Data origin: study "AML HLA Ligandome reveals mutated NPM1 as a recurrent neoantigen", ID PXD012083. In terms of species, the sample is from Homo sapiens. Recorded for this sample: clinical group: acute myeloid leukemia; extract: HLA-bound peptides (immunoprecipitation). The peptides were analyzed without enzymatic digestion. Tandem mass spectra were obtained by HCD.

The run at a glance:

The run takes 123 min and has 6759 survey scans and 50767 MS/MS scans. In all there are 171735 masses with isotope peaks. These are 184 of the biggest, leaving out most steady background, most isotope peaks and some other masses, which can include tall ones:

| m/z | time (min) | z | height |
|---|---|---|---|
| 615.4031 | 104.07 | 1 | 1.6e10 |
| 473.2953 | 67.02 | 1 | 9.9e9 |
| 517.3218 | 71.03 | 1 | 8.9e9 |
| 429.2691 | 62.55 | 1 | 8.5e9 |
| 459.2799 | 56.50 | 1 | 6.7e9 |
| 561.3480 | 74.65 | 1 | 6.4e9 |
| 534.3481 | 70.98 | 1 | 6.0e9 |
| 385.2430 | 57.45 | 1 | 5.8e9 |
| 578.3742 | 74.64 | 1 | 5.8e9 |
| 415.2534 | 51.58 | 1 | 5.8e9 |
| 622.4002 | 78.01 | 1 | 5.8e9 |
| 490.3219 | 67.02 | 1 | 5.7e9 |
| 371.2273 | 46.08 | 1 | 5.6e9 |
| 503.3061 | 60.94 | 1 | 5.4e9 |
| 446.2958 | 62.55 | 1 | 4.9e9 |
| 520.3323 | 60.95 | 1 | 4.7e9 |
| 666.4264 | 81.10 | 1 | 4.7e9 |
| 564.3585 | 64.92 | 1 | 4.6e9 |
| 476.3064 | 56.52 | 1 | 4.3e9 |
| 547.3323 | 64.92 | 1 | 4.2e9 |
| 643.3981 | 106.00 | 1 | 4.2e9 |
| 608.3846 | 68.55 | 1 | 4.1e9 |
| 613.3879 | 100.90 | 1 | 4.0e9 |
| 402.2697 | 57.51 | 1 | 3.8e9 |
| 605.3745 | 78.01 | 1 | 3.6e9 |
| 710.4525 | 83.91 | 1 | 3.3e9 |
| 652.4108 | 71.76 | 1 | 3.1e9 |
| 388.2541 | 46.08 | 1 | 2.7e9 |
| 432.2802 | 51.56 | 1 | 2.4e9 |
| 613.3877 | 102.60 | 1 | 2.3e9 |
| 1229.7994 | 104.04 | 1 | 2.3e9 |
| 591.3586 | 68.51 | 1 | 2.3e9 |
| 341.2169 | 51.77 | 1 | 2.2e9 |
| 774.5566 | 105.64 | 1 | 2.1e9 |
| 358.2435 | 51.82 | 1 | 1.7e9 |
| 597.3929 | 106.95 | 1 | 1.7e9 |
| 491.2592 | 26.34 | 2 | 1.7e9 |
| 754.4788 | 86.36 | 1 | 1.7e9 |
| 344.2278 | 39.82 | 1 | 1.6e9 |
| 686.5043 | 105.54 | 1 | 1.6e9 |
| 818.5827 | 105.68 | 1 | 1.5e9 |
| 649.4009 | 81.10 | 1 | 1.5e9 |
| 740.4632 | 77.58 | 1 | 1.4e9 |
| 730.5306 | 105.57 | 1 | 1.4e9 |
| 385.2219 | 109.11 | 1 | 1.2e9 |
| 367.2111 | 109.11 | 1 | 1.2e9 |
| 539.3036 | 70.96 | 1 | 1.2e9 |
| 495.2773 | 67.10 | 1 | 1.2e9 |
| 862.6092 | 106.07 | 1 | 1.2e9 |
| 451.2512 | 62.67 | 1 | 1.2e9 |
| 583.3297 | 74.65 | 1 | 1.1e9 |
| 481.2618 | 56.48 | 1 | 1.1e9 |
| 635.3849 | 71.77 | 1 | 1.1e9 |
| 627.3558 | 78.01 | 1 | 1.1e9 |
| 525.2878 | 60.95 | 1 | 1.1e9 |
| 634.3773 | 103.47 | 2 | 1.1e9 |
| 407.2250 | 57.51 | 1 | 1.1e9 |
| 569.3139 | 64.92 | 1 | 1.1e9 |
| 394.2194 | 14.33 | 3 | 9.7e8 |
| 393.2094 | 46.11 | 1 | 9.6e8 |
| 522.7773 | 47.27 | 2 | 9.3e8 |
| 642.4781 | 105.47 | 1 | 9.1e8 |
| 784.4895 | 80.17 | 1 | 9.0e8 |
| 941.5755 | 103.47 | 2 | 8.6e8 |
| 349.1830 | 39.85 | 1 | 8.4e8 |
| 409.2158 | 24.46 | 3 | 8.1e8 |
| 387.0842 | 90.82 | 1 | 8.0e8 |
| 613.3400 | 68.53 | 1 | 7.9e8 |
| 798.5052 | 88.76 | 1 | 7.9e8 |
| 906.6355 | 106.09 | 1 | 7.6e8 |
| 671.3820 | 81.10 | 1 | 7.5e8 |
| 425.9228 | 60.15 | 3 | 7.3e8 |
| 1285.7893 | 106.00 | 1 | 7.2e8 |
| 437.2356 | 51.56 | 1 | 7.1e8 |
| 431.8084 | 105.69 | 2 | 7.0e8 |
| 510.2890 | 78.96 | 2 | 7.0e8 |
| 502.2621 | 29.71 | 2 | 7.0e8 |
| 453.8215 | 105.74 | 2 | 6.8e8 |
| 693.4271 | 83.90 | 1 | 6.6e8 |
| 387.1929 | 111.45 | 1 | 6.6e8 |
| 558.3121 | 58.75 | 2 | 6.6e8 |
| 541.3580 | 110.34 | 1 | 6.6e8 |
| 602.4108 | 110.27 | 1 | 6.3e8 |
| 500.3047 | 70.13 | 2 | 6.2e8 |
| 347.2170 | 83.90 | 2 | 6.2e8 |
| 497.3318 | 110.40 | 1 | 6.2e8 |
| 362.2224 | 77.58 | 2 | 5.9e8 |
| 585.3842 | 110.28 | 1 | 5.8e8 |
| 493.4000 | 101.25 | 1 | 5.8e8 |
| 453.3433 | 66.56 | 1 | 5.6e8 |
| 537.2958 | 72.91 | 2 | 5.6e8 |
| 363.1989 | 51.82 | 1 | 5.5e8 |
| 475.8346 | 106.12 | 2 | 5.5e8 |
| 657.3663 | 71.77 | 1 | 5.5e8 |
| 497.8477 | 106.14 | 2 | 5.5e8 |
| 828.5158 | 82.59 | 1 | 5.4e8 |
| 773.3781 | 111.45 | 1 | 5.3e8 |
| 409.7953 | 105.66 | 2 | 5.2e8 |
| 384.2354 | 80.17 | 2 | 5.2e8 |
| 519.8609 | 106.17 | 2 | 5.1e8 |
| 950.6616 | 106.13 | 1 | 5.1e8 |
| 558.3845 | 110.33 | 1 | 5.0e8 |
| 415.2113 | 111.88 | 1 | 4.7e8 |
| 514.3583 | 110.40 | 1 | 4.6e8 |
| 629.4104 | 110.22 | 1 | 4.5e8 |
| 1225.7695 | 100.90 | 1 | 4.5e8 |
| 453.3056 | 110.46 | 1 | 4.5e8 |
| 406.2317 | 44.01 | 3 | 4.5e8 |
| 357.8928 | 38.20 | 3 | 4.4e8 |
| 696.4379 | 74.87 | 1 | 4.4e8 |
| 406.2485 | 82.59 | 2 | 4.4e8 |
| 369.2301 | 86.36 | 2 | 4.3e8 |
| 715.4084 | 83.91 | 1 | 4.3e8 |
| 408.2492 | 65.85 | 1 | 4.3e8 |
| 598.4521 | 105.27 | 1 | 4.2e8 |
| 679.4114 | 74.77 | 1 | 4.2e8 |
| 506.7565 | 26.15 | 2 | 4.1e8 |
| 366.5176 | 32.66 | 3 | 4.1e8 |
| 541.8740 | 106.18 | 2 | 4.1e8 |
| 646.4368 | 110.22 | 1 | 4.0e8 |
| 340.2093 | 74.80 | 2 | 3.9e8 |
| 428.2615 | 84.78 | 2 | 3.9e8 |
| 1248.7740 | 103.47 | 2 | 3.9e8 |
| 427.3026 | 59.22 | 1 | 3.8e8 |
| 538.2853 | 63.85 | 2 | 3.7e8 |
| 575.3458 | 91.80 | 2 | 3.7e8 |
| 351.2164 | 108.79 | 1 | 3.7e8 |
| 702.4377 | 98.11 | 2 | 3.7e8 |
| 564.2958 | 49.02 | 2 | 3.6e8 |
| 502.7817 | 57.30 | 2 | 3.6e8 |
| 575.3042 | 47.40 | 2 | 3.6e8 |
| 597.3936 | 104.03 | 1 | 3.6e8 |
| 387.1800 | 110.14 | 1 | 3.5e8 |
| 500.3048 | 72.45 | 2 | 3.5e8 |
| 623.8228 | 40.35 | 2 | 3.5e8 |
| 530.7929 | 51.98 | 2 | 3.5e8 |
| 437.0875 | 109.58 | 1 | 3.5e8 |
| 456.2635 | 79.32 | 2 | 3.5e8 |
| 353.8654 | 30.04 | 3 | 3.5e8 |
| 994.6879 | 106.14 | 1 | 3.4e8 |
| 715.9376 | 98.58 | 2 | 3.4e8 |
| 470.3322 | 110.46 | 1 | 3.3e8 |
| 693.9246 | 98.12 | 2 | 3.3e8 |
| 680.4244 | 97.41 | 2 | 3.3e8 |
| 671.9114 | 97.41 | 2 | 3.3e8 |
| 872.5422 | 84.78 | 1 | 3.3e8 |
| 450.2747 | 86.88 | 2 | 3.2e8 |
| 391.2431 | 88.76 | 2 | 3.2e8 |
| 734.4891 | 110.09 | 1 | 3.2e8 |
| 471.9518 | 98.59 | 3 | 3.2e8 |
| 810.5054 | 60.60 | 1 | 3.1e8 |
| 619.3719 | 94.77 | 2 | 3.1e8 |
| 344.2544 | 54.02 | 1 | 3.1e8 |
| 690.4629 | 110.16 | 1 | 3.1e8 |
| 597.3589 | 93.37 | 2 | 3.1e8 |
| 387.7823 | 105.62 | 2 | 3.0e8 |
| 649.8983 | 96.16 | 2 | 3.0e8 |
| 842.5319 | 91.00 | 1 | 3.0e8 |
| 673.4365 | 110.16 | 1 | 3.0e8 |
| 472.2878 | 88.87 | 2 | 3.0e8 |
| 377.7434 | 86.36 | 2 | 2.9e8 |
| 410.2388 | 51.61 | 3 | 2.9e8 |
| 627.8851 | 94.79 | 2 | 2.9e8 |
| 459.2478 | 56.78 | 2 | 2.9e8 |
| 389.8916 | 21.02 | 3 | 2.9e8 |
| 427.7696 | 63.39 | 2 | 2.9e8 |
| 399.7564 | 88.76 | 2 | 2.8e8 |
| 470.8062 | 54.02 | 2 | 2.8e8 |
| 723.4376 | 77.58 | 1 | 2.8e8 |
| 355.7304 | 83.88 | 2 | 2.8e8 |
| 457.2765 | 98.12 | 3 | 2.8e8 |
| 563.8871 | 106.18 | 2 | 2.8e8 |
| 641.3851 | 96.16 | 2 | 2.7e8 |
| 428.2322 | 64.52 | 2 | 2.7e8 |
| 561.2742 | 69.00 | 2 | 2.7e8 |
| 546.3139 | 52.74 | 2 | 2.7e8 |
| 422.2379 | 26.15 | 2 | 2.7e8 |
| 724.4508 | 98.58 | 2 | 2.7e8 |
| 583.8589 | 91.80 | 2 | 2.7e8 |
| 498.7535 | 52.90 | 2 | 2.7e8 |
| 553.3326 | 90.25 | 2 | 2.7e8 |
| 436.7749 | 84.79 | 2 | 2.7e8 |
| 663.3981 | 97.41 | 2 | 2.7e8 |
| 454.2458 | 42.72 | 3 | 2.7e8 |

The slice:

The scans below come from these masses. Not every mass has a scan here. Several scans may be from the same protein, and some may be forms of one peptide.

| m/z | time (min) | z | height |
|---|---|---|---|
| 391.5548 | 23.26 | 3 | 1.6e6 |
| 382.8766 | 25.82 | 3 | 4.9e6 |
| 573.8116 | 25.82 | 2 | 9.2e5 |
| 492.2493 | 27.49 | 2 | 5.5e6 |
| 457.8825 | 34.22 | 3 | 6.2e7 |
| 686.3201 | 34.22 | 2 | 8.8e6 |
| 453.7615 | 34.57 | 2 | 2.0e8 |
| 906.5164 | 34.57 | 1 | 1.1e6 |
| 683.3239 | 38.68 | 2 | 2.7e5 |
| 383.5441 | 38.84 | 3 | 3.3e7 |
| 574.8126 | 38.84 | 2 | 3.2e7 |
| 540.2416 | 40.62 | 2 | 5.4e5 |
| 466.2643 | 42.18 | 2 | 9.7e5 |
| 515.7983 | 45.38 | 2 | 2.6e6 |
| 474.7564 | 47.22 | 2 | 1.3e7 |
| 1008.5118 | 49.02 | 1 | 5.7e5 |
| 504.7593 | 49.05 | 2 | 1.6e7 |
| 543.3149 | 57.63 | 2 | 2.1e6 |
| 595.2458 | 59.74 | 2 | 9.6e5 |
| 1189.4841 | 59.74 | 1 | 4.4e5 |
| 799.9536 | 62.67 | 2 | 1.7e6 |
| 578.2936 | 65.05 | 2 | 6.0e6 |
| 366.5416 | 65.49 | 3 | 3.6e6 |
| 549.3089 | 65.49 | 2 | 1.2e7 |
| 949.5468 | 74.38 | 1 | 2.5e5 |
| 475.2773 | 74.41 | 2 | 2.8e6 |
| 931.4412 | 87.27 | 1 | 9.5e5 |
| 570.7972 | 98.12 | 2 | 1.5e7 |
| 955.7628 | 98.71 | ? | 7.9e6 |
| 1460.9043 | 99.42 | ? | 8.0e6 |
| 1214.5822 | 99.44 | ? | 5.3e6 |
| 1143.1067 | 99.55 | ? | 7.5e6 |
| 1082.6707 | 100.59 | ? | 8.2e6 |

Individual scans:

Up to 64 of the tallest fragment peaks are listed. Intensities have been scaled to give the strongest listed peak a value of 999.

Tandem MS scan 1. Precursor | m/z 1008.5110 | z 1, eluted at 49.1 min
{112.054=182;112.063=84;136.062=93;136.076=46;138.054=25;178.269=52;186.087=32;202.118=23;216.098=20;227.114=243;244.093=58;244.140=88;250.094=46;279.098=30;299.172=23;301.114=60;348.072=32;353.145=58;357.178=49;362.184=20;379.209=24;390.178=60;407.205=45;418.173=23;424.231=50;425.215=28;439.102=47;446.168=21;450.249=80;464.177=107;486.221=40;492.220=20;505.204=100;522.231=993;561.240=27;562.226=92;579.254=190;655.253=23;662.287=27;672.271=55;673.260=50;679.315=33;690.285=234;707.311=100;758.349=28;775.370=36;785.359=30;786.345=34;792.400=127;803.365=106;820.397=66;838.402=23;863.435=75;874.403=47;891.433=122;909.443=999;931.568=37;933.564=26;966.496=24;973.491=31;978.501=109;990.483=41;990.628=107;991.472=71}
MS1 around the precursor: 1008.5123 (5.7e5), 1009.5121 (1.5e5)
Ion assignments: imm(Y) 136.076; int. GQ 186.087; b2 244.140; int. YD 279.098; int. GQI 299.172; int. DGQ 301.114; a3 379.209; b3 407.205; int. YDGQ 464.177; int. RYDG 492.220; b4-NH3 505.204; b4 522.231; b5-H2O 561.240; b5-NH3 562.226; b5 579.254; a6 679.315; b6-NH3 690.285; b6 707.311; a7 792.400; b7-NH3 803.365; b7 820.397; a8 863.435; b8-NH3 874.403; b8 891.433
First choice: SRYDGQIAV
Probability: 0.99
Source protein: Ubiquitin-like modifier-activating enzyme 7 (UBA7, P41226)

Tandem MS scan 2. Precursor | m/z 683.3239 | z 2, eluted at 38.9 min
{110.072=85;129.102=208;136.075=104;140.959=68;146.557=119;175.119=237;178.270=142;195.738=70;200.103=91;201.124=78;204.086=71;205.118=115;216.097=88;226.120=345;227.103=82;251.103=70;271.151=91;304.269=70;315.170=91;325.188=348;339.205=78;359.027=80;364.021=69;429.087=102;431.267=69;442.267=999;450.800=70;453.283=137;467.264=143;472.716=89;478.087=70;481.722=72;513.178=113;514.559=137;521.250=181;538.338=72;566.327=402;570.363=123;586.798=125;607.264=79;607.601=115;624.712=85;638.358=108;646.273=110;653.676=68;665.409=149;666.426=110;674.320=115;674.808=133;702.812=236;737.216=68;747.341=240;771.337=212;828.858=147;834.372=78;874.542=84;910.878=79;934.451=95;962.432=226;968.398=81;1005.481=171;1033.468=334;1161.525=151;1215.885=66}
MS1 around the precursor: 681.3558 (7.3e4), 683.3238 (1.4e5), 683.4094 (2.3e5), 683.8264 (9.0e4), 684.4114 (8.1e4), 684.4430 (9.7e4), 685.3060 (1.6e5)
Ion assignments: imm(Y) 136.075; y2 205.118; b2 271.151; b8-H2O^2+ 472.716; b8^2+ 481.722; b4 521.250; parent-H2O^2+ 674.320; parent-NH3^2+ 674.808; b6 747.341; b7 834.372; b8 962.432; b9 1033.468; b10 1161.525
First choice: NRYSPESQAQSV
Probability: 0.98
Source protein: Nuclear receptor corepressor 1 (NCOR1, O75376)

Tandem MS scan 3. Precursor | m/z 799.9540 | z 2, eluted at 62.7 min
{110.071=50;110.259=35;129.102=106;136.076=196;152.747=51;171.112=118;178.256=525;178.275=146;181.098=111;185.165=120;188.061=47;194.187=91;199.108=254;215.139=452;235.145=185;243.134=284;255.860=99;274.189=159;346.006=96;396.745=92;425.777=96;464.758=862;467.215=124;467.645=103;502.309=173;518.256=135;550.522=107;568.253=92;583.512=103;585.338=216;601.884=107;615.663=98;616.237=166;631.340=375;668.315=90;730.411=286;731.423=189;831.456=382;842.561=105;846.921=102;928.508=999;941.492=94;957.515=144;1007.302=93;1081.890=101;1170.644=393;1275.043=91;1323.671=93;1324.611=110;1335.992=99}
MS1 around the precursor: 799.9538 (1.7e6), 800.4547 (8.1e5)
Ion assignments: no ion series assigned
First choice: unassigned

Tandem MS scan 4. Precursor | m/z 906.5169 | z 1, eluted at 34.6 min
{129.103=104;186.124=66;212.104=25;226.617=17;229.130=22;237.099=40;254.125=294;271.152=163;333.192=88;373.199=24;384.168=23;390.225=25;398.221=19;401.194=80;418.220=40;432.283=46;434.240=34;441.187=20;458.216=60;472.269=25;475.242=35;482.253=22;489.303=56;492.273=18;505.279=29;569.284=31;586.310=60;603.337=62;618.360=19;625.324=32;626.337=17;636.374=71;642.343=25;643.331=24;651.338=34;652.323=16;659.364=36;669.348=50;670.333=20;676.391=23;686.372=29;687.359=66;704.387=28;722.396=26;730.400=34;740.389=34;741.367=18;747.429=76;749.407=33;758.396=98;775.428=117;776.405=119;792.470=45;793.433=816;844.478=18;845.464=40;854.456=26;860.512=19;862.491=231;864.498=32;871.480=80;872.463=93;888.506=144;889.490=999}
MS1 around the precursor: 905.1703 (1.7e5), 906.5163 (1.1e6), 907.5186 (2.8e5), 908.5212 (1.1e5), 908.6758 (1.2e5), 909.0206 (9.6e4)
Ion assignments: int. GK 186.124; b2 271.152; int. FGK 333.192; a3 390.225; b3 418.220; y4 432.283; int. FGKT 434.240; b4-NH3 458.216; b4 475.242; y5 489.303; b5-NH3 586.310; b5 603.337; y6-H2O 618.360; y6 636.374; a6 676.391; b6-H2O 686.372; b6-NH3 687.359; b6 704.387; a7 747.429; b7-NH3 758.396; b7 775.428; y7 792.470; parent-H2O 888.506; parent-NH3 889.490
First choice: NRFGKTAL
Probability: 0.99
Source protein: Cyclin-dependent kinase 4 inhibitor D (CDKN2D, P55273)

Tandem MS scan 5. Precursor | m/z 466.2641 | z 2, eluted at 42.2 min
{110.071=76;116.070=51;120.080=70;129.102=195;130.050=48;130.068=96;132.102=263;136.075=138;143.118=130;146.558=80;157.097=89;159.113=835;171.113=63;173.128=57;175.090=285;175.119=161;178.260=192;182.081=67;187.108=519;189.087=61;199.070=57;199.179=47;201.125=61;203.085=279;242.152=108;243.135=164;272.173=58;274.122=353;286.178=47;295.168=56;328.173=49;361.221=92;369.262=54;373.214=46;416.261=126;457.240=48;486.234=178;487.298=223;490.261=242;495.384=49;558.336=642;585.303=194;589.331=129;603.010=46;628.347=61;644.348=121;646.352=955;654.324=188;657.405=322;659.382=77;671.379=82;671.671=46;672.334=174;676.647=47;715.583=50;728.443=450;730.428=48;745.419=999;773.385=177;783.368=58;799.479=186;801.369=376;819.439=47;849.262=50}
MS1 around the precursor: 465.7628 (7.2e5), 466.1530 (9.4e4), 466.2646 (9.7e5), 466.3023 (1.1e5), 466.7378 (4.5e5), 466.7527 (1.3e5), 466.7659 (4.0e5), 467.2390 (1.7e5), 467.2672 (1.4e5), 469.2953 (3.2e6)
Ion assignments: a2 159.113; y1 175.119; b2 187.108; b3 286.178; y5^2+ 295.168; y3 361.221; y7^2+ 373.214; y4 490.261; y5 589.331; y6-H2O 628.347; y6 646.352; y7 745.419
First choice: SVVGVEVSR
Probability: 0.99
Source protein: Histone-lysine N-methyltransferase 2C (KMT2C, Q8NEZ4)

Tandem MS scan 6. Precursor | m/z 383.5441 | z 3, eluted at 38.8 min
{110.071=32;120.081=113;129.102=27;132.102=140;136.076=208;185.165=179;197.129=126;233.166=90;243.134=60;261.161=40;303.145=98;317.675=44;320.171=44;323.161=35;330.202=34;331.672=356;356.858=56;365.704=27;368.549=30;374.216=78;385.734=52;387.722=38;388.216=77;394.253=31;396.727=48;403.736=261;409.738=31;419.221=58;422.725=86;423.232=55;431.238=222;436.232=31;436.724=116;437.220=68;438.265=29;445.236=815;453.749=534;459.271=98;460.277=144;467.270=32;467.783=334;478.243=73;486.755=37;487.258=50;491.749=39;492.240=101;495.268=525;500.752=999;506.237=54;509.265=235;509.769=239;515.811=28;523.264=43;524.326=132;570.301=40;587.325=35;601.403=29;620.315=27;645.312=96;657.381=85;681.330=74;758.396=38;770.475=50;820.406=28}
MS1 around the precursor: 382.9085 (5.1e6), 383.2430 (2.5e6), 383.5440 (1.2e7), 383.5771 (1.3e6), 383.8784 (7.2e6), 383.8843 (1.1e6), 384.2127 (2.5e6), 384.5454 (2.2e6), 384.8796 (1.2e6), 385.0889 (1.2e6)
Ion assignments: y1 132.102; imm(Y) 136.076; y2-NH3 243.134; b2-NH3 303.145; b2 320.171; b5-NH3^2+ 323.161; b5^2+ 331.672; b6^2+ 388.216; b7-H2O^2+ 436.232; b7-NH3^2+ 436.724; b7^2+ 445.236; a4 478.243; b8-NH3^2+ 500.752; b4 506.237; b8^2+ 509.265; b8^2+ iso1 509.769; b5-NH3 645.312; b6-NH3 758.396
First choice: YRGERINQL
Probability: 0.99
Source protein: Ribosomal protein uL30-like (RPL7L1, Q6DKI1)

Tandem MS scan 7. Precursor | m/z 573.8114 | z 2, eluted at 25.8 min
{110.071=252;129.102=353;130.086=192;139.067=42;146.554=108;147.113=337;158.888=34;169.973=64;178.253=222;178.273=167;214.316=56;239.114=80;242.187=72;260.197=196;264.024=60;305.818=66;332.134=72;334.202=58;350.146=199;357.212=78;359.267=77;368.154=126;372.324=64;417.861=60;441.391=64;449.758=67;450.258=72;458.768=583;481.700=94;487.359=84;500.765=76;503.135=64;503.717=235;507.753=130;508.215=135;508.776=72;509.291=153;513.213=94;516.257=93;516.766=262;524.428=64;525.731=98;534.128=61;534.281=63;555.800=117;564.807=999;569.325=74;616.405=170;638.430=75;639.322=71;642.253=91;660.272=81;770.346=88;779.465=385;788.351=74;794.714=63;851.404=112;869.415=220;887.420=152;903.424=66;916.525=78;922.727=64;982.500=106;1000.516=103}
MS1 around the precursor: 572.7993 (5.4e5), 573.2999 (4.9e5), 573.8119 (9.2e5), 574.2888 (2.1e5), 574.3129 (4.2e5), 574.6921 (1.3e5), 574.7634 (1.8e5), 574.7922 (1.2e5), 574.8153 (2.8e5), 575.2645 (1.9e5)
Ion assignments: imm(H) 110.071; y1-H2O 129.102; y1-NH3 130.086; y1 147.113; int. TH 239.114; y2-H2O 242.187; y2 260.197; b3-H2O 350.146; int. EKV 357.212; y3 359.267; b3 368.154; y7-H2O^2+ 449.758; y7-NH3^2+ 450.258; y7^2+ 458.768; y4 487.359; b8^2+ 500.765; y8^2+ 509.291; b4-H2O 513.213; parent-H2O^2+ 564.807; y5 616.405; b5-H2O 642.253; b5 660.272; b6-H2O 770.346; y6 779.465; b6 788.351; b7-H2O 869.415; b7 887.420; y7 916.525; b8-H2O 982.500; b8 1000.516
First choice: ETHYEKVLK
Probability: 0.99
Source protein: Golgin subfamily A member 7 (GOLGA7, Q7Z5G4) (or a close relative)

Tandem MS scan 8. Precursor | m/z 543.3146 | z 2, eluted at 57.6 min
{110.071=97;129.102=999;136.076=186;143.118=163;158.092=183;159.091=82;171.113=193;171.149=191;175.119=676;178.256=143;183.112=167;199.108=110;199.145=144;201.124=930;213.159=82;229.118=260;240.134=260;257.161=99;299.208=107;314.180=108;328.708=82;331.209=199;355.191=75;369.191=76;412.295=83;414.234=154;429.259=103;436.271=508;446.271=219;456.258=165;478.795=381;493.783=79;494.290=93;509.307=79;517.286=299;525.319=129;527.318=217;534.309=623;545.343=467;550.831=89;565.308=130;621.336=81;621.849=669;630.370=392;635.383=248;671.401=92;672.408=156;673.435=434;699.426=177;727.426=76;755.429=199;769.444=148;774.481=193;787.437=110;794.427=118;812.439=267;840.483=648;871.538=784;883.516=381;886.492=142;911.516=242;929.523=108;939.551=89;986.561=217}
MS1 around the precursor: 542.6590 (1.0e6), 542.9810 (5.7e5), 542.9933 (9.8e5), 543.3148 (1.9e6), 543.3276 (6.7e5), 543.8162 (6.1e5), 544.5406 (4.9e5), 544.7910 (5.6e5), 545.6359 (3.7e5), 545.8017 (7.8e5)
Ion assignments: int. VA-CO 143.118; y1-NH3 158.092; imm(W) 159.091; int. VA 171.113; y1 175.119; a2 201.124; b2 229.118; y2-NH3 257.161; y3-NH3 314.180; y3 331.209; y7^2+ 429.259; b4 456.258; y8^2+ 478.795; y4 517.286; parent-H2O^2+ 534.309; y5 630.370; a6 727.426; b6 755.429; y6-NH3 769.444; b7-H2O 794.427; b7 812.439; y7-NH3 840.483; a8 883.516; b8 911.516; y8-NH3 939.551
First choice: EVARLWGVR
Probability: 0.99
Source protein: ETS domain-containing transcription factor ERF (ERF, P50548)

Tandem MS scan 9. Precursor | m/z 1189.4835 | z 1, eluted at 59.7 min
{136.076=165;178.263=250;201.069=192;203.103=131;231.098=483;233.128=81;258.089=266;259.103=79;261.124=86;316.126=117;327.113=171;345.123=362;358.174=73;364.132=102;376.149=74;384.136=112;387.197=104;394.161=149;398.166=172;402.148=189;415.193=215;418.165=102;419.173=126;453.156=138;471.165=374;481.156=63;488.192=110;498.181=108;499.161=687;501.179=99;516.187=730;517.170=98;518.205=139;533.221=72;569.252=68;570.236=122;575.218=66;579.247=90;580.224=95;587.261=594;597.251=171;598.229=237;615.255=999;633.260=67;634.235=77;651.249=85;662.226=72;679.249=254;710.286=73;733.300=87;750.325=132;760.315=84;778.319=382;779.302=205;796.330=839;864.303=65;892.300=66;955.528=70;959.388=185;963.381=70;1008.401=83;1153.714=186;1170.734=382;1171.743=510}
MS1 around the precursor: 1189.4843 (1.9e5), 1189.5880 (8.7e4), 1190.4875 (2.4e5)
Ion assignments: imm(Y) 136.076; a2 203.103; b2 231.098; int. PCG 258.089; int. SGN 259.103; int. GSGN 316.126; int. PCGS 345.123; int. SGNV 358.174; int. YPC 364.132; b3 394.161; int. PCGSG 402.148; int. PCGSGN 516.187; y6-NH3 579.247; b6 651.249; y8-H2O 778.319; y8-NH3 779.302; y8 796.330; b9-NH3 892.300; y9 959.388; b10 1008.401
First choice: TEYPCGSGNVY
Probability: 0.90
Source protein: Interferon regulatory factor 2-binding protein 1 (IRF2BP1, Q8IU81)

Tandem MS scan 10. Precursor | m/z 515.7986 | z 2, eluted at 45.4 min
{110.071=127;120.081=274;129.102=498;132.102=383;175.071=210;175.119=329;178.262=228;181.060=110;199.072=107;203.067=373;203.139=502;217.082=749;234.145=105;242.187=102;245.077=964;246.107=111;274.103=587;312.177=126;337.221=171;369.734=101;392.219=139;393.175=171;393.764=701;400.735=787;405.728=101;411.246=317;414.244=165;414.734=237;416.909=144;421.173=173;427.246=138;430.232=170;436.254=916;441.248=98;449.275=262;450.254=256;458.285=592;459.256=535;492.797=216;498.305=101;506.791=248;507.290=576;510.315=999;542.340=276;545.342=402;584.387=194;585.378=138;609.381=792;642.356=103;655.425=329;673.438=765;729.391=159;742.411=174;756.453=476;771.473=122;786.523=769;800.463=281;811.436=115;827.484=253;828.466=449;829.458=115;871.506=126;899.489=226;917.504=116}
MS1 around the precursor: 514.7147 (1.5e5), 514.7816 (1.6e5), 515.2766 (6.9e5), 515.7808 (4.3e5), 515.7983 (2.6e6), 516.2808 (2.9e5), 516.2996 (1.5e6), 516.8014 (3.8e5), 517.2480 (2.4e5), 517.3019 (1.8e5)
Ion assignments: y1 132.102; y2 203.139; a2 217.082; int. LK 242.187; b2 245.077; y6^2+ 337.221; y7^2+ 393.764; b7-H2O^2+ 405.728; int. RSVA 414.244; b7^2+ 414.734; b8-H2O^2+ 441.248; y8-H2O^2+ 449.275; b8^2+ 450.254; y8^2+ 458.285; parent-H2O^2+ 506.791; parent-NH3^2+ 507.290; y5 545.342; b5 642.356; y6-H2O 655.425; y6 673.438; b6 729.391; y7 786.523; a7 800.463; b7-NH3 811.436; b7 828.466; a8 871.506; b8 899.489
First choice: DELKRSVAL
Probability: 0.99
Source protein: Ubiquitin carboxyl-terminal hydrolase 37 (USP37, Q86T82)

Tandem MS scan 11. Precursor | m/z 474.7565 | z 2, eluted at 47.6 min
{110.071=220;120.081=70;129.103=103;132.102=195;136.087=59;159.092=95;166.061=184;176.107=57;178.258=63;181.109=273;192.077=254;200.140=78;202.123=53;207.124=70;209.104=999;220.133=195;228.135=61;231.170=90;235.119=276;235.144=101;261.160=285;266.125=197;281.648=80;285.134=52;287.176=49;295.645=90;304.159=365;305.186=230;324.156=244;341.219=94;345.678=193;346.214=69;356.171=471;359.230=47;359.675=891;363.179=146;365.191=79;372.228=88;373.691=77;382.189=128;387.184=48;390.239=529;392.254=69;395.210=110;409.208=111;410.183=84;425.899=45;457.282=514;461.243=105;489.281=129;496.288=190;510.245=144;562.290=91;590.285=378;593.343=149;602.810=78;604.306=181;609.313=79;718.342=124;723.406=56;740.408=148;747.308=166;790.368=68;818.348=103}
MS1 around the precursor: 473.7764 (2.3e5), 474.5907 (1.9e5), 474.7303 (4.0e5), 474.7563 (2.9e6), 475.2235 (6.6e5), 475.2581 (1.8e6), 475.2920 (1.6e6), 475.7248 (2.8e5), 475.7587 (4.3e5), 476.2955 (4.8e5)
Ion assignments: imm(H) 110.071; imm(F) 120.081; y1 132.102; a2 181.109; int. QV-CO 200.140; int. PH-CO 207.124; b2 209.104; int. QV 228.135; y2 231.170; int. PH 235.119; int. HQ 266.125; int. HF 285.134; b5^2+ 295.645; y3-H2O 341.219; b3 356.171; y3 359.230; b6^2+ 359.675; int. PHQ 363.179; int. HQV 365.191; int. HFP 382.189; b7^2+ 409.208; y4 496.288; int. FPHQ 510.245; a5 562.290; b5 590.285; y5 593.343; b6 718.342; y6 740.408
First choice: AHFPHQVL
Probability: 0.99
Source protein: Glucose-6-phosphatase 3 (G6PC3, Q9BUM1)

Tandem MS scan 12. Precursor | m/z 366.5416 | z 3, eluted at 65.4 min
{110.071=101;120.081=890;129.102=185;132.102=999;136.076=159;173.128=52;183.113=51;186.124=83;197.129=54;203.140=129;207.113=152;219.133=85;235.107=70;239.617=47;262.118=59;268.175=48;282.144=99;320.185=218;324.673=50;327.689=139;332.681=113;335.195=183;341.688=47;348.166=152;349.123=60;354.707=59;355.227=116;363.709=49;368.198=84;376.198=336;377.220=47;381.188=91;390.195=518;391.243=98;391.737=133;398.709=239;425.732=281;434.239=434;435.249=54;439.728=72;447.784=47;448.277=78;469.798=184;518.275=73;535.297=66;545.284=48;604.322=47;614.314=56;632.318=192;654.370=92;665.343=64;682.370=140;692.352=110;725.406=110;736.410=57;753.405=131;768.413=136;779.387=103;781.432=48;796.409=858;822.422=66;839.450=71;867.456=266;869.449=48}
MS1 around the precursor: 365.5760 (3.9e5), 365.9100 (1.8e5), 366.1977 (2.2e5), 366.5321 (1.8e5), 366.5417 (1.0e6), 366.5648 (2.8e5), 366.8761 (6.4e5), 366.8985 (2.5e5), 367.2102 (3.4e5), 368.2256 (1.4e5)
Ion assignments: imm(F) 120.081; y1 132.102; imm(Y) 136.076; y2 203.140; int. SF-CO 207.113; int. SF 235.107; int. FN 262.118; b2-NH3 268.175; b5-H2O^2+ 332.681; b5^2+ 341.688; b6-NH3^2+ 390.195; b6^2+ 398.709; b7-NH3^2+ 439.728; b4-NH3 518.275; b4 535.297; a5 654.370; b5-NH3 665.343; b5 682.370; a6 768.413; b6-NH3 779.387; b6 796.409
First choice: KRYSFNVAL
Probability: 0.99
Source protein: Ubiquitin carboxyl-terminal hydrolase 37 (USP37, Q86T82)

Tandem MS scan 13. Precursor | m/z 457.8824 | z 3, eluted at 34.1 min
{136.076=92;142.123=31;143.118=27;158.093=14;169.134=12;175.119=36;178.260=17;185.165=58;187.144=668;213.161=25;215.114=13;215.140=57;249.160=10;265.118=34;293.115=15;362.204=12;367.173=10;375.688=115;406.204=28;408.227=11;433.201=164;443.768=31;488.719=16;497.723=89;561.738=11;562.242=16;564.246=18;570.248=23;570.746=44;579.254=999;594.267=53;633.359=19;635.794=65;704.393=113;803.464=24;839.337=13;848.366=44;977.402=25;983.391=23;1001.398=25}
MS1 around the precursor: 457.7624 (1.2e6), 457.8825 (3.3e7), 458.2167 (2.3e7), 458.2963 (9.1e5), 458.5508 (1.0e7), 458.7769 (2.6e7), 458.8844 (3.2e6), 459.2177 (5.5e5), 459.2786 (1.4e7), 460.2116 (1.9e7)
Ion assignments: imm(Y) 136.076; y1-NH3 158.093; y1 175.119; a2 187.144; y2-NH3 215.114; b2 215.140; int. YE-CO 265.118; int. YE 293.115; y7-NH3^2+ 367.173; y7^2+ 375.688; y4 406.204; y8^2+ 433.201; y9-H2O^2+ 488.719; y9^2+ 497.723; b10-NH3^2+ 562.242; int. YEDR 564.246; y10-H2O^2+ 570.248; y10^2+ 579.254; y6 594.267; y11^2+ 635.794; y8-NH3 848.366
First choice: TIYEDRGMSSGR
Probability: 0.99
Source protein: Golgin subfamily A member 7 (GOLGA7, Q7Z5G4)

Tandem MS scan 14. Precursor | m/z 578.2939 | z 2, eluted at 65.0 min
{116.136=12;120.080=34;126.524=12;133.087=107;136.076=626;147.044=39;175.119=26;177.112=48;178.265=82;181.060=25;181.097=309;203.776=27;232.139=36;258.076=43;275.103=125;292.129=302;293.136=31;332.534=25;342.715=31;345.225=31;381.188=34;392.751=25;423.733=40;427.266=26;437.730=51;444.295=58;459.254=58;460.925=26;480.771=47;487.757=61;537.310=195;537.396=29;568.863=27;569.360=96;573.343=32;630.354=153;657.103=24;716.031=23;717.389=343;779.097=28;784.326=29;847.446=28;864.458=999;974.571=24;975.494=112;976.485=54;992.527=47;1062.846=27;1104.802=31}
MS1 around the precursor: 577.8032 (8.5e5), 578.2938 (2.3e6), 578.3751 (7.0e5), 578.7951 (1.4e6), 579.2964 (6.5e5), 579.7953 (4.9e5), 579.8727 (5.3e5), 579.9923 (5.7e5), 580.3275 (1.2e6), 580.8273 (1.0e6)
Ion assignments: imm(F) 120.080; imm(Y) 136.076; y1 175.119; y2 232.139; b2-NH3 275.103; b2 292.129; y3 345.225; y8-H2O^2+ 423.733; y4-NH3 427.266; y4 444.295; y9-H2O^2+ 487.757; y5 573.343; y6 630.354; y7 717.389; y8 864.458; y9-NH3 975.494; y9 992.527
First choice: YQFSGEVLGR
Probability: 0.99
Source protein: Transcription factor PU.1 (SPI1, P17947)

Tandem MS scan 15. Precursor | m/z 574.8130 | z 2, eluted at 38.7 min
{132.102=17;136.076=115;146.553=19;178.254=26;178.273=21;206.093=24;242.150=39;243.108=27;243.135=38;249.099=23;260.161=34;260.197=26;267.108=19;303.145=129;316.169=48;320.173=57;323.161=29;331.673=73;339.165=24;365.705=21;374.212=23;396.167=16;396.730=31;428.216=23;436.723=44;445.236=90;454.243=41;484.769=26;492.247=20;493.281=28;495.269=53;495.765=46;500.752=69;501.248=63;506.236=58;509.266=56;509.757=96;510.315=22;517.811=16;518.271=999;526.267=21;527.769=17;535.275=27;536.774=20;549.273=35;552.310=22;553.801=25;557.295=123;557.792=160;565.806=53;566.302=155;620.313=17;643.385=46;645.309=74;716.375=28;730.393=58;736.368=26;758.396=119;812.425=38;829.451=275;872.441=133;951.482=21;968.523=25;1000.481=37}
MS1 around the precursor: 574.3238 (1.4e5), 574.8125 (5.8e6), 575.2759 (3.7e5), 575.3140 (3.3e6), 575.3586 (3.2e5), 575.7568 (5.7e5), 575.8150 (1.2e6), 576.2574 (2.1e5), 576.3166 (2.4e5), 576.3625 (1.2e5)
Same neutral mass as scan 6, at another charge and at about the same time. Shared peaks include scan 6's b2, b4, b5^2+, b7^2+, b8^2+ and y1.
Ion assignments: y1 132.102; imm(Y) 136.076; y2-H2O 242.150; int. NQ 243.108; y2-NH3 243.135; y2 260.161; b2-NH3 303.145; b2 320.173; b5-NH3^2+ 323.161; b5^2+ 331.673; b7-NH3^2+ 436.723; b7^2+ 445.236; y8-NH3^2+ 484.769; y8^2+ 493.281; b8-NH3^2+ 500.752; b4 506.236; b8^2+ 509.266; parent-H2O^2+ 565.806; parent-NH3^2+ 566.302; y5 643.385; b5-NH3 645.309; b6-NH3 758.396; y7-NH3 812.425; y7 829.451; b7-NH3 872.441; y8-NH3 968.523
First choice: YRGERINQL
Probability: 0.99
Source protein: Ribosomal protein uL30-like (RPL7L1, Q6DKI1)

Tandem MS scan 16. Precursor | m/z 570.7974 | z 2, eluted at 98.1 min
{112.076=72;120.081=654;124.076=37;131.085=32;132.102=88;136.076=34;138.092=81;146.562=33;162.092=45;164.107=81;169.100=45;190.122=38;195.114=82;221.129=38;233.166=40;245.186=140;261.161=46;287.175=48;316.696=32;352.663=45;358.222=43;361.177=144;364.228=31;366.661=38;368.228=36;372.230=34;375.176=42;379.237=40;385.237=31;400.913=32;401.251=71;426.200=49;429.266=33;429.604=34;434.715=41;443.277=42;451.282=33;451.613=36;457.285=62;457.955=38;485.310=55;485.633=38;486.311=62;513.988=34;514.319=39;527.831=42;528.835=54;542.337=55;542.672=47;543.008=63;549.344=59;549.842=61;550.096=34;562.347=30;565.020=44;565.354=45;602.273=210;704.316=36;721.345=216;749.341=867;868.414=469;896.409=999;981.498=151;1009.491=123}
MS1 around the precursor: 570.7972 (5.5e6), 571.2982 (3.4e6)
Ion assignments: imm(F) 120.081; y1 132.102; int. FI-CO 233.166; y2 245.186; int. FI 261.161; b6-NH3^2+ 366.661; b6^2+ 375.176; b5 602.273; a6 721.345; b6 749.341; a7 868.414; b7 896.409; a8 981.498; b8 1009.491
First choice: MRAENFFIL
Probability: 0.95
Source protein: Actin-related protein 2/3 complex subunit 4 (ARPC4, P59998)

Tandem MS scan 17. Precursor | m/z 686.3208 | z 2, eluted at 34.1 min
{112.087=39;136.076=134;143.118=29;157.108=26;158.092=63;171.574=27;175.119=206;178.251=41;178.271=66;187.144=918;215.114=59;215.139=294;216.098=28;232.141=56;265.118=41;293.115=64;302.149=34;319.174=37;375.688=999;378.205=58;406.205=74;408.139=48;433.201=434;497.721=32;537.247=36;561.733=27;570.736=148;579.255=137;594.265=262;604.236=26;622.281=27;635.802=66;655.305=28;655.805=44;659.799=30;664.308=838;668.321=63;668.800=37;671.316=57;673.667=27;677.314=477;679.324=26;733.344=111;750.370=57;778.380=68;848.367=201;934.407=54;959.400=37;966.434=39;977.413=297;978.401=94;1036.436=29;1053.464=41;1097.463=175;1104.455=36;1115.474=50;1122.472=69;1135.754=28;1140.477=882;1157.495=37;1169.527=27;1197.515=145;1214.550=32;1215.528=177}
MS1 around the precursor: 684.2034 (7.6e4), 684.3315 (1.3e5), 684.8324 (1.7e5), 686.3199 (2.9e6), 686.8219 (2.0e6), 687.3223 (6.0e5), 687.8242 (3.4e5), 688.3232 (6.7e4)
The same neutral mass as scan 13, in a different charge state and at about the same time. Shared peaks include scan 13's y1, y4, y6, y7^2+, y8^2+, y9^2+, y10^2+ and y11^2+.
Ion assignments: imm(R-NH3) 112.087; imm(Y) 136.076; y1-H2O 157.108; y1-NH3 158.092; y1 175.119; a2 187.144; y2-NH3 215.114; b2 215.139; y2 232.141; int. YE-CO 265.118; int. YE 293.115; y3-NH3 302.149; y3 319.174; y7^2+ 375.688; b3 378.205; y4 406.205; int. YED 408.139; y8^2+ 433.201; y9^2+ 497.721; y5 537.247; y10-NH3^2+ 570.736; y10^2+ 579.255; y6 594.265; b5 622.281; y11^2+ 635.802; parent-H2O^2+ 677.314; y7-NH3 733.344; y7 750.370; b6 778.380; y8-NH3 848.367; b8 966.434; y9-NH3 977.413; b9-NH3 1036.436; b9 1053.464; b10-H2O 1122.472; b10 1140.477; y10 1157.495; a11 1169.527; b11 1197.515
First choice: TIYEDRGMSSGR
Probability: 0.99
Source protein: Golgin subfamily A member 7 (GOLGA7, Q7Z5G4)

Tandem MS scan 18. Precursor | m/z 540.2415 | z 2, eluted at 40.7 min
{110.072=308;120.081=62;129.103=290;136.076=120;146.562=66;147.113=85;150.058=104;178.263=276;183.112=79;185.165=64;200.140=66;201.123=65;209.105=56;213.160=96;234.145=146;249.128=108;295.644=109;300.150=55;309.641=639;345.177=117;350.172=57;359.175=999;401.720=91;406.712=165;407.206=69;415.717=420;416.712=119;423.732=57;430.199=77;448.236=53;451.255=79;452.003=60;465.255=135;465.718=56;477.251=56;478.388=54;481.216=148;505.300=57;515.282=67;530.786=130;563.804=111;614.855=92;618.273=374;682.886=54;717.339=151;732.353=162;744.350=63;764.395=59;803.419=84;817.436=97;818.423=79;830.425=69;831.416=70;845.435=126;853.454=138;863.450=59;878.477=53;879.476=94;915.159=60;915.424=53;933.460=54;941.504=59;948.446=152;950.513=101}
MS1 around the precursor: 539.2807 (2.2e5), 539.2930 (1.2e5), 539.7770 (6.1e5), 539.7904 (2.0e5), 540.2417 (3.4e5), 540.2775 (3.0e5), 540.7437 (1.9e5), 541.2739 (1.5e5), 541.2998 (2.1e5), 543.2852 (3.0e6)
Ion assignments: no ion series assigned
First choice: not identified

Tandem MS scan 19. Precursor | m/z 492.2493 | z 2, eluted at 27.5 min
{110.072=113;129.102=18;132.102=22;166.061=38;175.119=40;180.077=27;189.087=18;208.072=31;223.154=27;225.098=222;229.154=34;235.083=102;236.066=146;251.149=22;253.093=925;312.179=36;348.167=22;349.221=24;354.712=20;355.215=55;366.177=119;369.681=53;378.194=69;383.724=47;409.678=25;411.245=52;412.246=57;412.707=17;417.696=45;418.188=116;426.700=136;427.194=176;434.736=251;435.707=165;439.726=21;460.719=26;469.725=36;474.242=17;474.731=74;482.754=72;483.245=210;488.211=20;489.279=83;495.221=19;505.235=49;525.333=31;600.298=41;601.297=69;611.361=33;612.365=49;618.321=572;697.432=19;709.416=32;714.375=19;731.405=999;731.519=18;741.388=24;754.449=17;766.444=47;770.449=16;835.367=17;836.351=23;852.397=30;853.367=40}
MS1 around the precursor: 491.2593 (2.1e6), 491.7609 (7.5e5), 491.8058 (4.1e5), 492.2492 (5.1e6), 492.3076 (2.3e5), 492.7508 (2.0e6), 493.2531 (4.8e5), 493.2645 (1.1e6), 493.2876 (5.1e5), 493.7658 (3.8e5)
Ion assignments: imm(H) 110.072; y1 132.102; int. HI-CO 223.154; a2 225.098; b2-H2O 235.083; int. HI 251.149; b2 253.093; b3-H2O 348.167; b3 366.177; b6^2+ 369.681; b7-H2O^2+ 417.696; b7-NH3^2+ 418.188; b7^2+ 426.700; y7^2+ 434.736; parent-H2O^2+ 483.245; y4 489.279; b4 495.221; y5-NH3 601.297; y5 618.321; y6-NH3 714.375; y6 731.405; b7-NH3 835.367; b7 852.397
First choice: DHIERSNL
Probability: 0.99
Source protein: Ubiquitin-like modifier-activating enzyme 7 (UBA7, P41226)

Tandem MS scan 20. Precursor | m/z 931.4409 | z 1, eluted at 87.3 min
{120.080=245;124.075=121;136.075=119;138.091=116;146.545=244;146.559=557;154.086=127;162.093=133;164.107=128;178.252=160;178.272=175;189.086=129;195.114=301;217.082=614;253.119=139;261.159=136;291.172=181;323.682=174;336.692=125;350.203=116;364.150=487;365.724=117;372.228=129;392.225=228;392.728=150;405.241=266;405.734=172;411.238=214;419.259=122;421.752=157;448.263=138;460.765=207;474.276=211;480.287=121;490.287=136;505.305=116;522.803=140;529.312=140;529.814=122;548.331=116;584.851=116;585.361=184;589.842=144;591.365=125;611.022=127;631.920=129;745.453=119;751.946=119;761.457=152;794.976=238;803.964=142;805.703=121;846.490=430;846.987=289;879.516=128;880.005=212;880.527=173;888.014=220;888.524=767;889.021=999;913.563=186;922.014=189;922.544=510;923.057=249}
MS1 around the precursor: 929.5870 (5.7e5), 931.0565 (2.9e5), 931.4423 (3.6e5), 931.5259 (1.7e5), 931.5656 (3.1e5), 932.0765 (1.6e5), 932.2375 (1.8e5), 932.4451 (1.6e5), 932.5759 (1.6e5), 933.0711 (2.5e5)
Ion assignments: imm(F) 120.080; a2 189.086; b2 217.082; y2 253.119; b3 364.150
First choice: SEFLTTSF
Probability: 0.65
Other contenders: anything else (prob. 0.35)
Source protein: Phosphorylase b kinase regulatory subunit alpha, liver isoform (PHKA2, P46019), if the peptide is right

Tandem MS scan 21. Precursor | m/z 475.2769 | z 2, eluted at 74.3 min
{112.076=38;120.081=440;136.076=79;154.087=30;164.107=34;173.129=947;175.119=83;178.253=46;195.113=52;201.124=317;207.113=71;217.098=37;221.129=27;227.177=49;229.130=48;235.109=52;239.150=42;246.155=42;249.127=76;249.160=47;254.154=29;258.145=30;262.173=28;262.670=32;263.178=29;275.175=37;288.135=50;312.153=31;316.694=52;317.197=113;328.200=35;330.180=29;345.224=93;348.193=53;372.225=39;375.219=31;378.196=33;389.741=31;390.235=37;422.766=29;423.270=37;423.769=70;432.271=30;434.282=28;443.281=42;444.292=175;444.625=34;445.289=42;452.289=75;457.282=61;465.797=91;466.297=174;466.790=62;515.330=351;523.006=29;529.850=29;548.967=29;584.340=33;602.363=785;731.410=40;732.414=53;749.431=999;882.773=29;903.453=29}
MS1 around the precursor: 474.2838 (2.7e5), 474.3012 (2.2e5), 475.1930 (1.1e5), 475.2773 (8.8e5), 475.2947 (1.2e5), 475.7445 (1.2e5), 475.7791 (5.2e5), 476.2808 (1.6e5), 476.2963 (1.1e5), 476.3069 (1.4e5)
Ion assignments: imm(F) 120.081; a2 173.129; y1 175.119; b2 201.124; int. FS-CO 207.113; int. FS-H2O 217.098; y2-NH3 229.130; int. FS 235.109; y2 246.155; int. SAV 258.145; y3-NH3 328.200; b3-H2O 330.180; y3 345.224; b3 348.193; y7^2+ 375.219; y4 444.292; y5 515.330; y6 602.363; y7 749.431
First choice: SLFSAVVAR
Probability: 0.99
Source protein: ETS domain-containing transcription factor ERF (ERF, P50548)

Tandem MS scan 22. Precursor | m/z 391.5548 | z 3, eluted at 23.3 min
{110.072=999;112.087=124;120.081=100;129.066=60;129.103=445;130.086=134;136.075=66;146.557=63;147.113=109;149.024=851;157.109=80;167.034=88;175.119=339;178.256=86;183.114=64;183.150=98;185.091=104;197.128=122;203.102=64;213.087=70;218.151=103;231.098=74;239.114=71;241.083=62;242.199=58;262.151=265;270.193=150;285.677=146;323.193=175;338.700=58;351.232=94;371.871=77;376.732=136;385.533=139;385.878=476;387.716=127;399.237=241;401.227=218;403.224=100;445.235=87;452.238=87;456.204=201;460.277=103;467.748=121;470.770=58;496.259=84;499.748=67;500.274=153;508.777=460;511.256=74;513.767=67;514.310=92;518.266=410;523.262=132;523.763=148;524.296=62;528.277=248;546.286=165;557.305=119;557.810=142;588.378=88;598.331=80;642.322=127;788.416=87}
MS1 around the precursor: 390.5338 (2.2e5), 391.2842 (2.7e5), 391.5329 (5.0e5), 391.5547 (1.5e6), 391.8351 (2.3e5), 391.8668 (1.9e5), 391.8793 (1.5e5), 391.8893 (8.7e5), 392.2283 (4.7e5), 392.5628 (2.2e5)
Ion assignments: imm(R-NH3) 112.087; y1-H2O 157.109; y1 175.119; a2 242.199; y2 262.151; b2 270.193; y5^2+ 323.193; parent-NH3^3+ 385.878; y6^2+ 387.716; b3 399.237; y3-NH3 401.227; y7^2+ 452.238; y8^2+ 508.777; b4-NH3 511.256; y4-NH3 514.310; b4 528.277; b5 642.322
First choice: RLEENLRSR
Probability: 0.99
Source protein: Nuclear receptor corepressor 1 (NCOR1, O75376)

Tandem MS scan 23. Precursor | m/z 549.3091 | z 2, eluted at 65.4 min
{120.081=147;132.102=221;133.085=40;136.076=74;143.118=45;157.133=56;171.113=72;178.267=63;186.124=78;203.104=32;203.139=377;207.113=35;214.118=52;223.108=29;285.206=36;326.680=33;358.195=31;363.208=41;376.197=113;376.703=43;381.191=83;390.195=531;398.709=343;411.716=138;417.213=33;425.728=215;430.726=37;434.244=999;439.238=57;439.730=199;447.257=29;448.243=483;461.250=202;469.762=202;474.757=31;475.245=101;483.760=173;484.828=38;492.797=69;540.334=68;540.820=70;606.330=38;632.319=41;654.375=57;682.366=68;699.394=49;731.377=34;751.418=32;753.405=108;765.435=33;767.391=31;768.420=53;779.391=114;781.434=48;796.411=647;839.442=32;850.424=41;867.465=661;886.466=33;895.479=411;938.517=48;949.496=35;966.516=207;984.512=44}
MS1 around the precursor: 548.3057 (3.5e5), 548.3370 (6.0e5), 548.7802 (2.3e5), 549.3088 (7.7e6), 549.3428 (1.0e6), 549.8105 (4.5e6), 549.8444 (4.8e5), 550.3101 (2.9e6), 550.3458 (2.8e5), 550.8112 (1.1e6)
The same neutral mass as scan 12, at another charge and at about the same time. Shared peaks include scan 12's b5, b6, b6^2+, y1 and y2.
Ion assignments: imm(F) 120.081; y1 132.102; imm(Y) 136.076; int. VA-CO 143.118; int. VA 171.113; int. NV-CO 186.124; y2 203.139; int. NV 214.118; b2 285.206; b6-NH3^2+ 390.195; b6^2+ 398.709; b7-H2O^2+ 439.238; b7-NH3^2+ 439.730; b7^2+ 448.243; b8-H2O^2+ 474.757; b8-NH3^2+ 475.245; b8^2+ 483.760; a5 654.375; b5 682.366; a6 768.420; b6-NH3 779.391; b6 796.411; b7 895.479; a8 938.517; b8-NH3 949.496; b8 966.516
First choice: KRYSFNVAL
Probability: 0.99
Source protein: Ubiquitin carboxyl-terminal hydrolase 37 (USP37, Q86T82)

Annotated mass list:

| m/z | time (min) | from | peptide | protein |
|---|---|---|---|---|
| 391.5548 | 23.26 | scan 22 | RLEENLRSR | NCOR1 |
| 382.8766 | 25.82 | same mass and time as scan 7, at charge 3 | ETHYEKVLK | GOLGA7 (or a close relative) |
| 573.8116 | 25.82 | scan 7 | ETHYEKVLK | GOLGA7 (or a close relative) |
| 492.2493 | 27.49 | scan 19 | DHIERSNL | UBA7 |
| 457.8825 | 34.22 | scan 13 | TIYEDRGMSSGR | GOLGA7 |
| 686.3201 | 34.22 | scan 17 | TIYEDRGMSSGR | GOLGA7 |
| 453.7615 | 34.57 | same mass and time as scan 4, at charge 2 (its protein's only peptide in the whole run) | NRFGKTAL | CDKN2D (rests on one peptide) |
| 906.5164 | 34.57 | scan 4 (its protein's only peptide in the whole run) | NRFGKTAL | CDKN2D (rests on one peptide) |
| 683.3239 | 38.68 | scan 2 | NRYSPESQAQSV | NCOR1 |
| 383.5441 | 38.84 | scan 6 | YRGERINQL | RPL7L1 |
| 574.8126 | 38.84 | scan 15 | YRGERINQL | RPL7L1 |
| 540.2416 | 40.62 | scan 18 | no label | - |
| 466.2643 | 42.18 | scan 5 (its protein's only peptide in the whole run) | SVVGVEVSR | KMT2C (rests on one peptide) |
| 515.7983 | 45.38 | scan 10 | DELKRSVAL | USP37 |
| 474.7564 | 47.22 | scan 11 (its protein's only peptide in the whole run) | AHFPHQVL | G6PC3 (rests on one peptide) |
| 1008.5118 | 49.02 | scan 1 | SRYDGQIAV | UBA7 |
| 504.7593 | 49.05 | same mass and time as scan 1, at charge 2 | SRYDGQIAV | UBA7 |
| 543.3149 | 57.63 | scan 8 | EVARLWGVR | ERF |
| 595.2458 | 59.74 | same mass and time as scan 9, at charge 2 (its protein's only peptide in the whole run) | TEYPCGSGNVY | IRF2BP1 (rests on one peptide) |
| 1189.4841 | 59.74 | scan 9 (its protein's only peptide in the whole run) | TEYPCGSGNVY | IRF2BP1 (rests on one peptide) |
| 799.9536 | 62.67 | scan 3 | no label | - |
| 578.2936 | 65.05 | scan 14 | YQFSGEVLGR | SPI1 |
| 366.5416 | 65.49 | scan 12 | KRYSFNVAL | USP37 |
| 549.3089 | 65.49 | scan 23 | KRYSFNVAL | USP37 |
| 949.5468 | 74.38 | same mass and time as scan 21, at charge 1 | SLFSAVVAR | ERF |
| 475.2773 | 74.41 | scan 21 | SLFSAVVAR | ERF |
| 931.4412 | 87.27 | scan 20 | SEFLTTSF (uncertain) | PHKA2, if the peptide is right |
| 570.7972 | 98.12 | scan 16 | MRAENFFIL | ARPC4 |
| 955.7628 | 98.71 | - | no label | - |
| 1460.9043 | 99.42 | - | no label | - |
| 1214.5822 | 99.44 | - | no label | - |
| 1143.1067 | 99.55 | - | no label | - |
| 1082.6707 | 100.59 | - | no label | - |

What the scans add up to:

- Scans 1 and 19: 2 peptides of Ubiquitin-like modifier-activating enzyme 7 (UBA7, P41226). These scans cover residues 413-421 and 470-477 of its 1012 residues.
- Scans 2 and 22: 2 peptides of Nuclear receptor corepressor 1 (NCOR1, O75376). These scans cover residues 1848-1856 and 2099-2110 of its 2440 residues.
- Scans 7, 13 and 17: 2 peptides of Golgin subfamily A member 7 (GOLGA7, Q7Z5G4). These scans cover residues 83-91 and 126-137 of its 137 residues. 1 of the peptides could also come from a close relative.
- Scans 8 and 21: 2 peptides of ETS domain-containing transcription factor ERF (ERF, P50548). These scans cover residues 62-70 and 171-179 of its 548 residues.
- Scans 10, 12 and 23: 2 peptides of Ubiquitin carboxyl-terminal hydrolase 37 (USP37, Q86T82). These scans cover residues 564-572 and 654-662 of its 979 residues.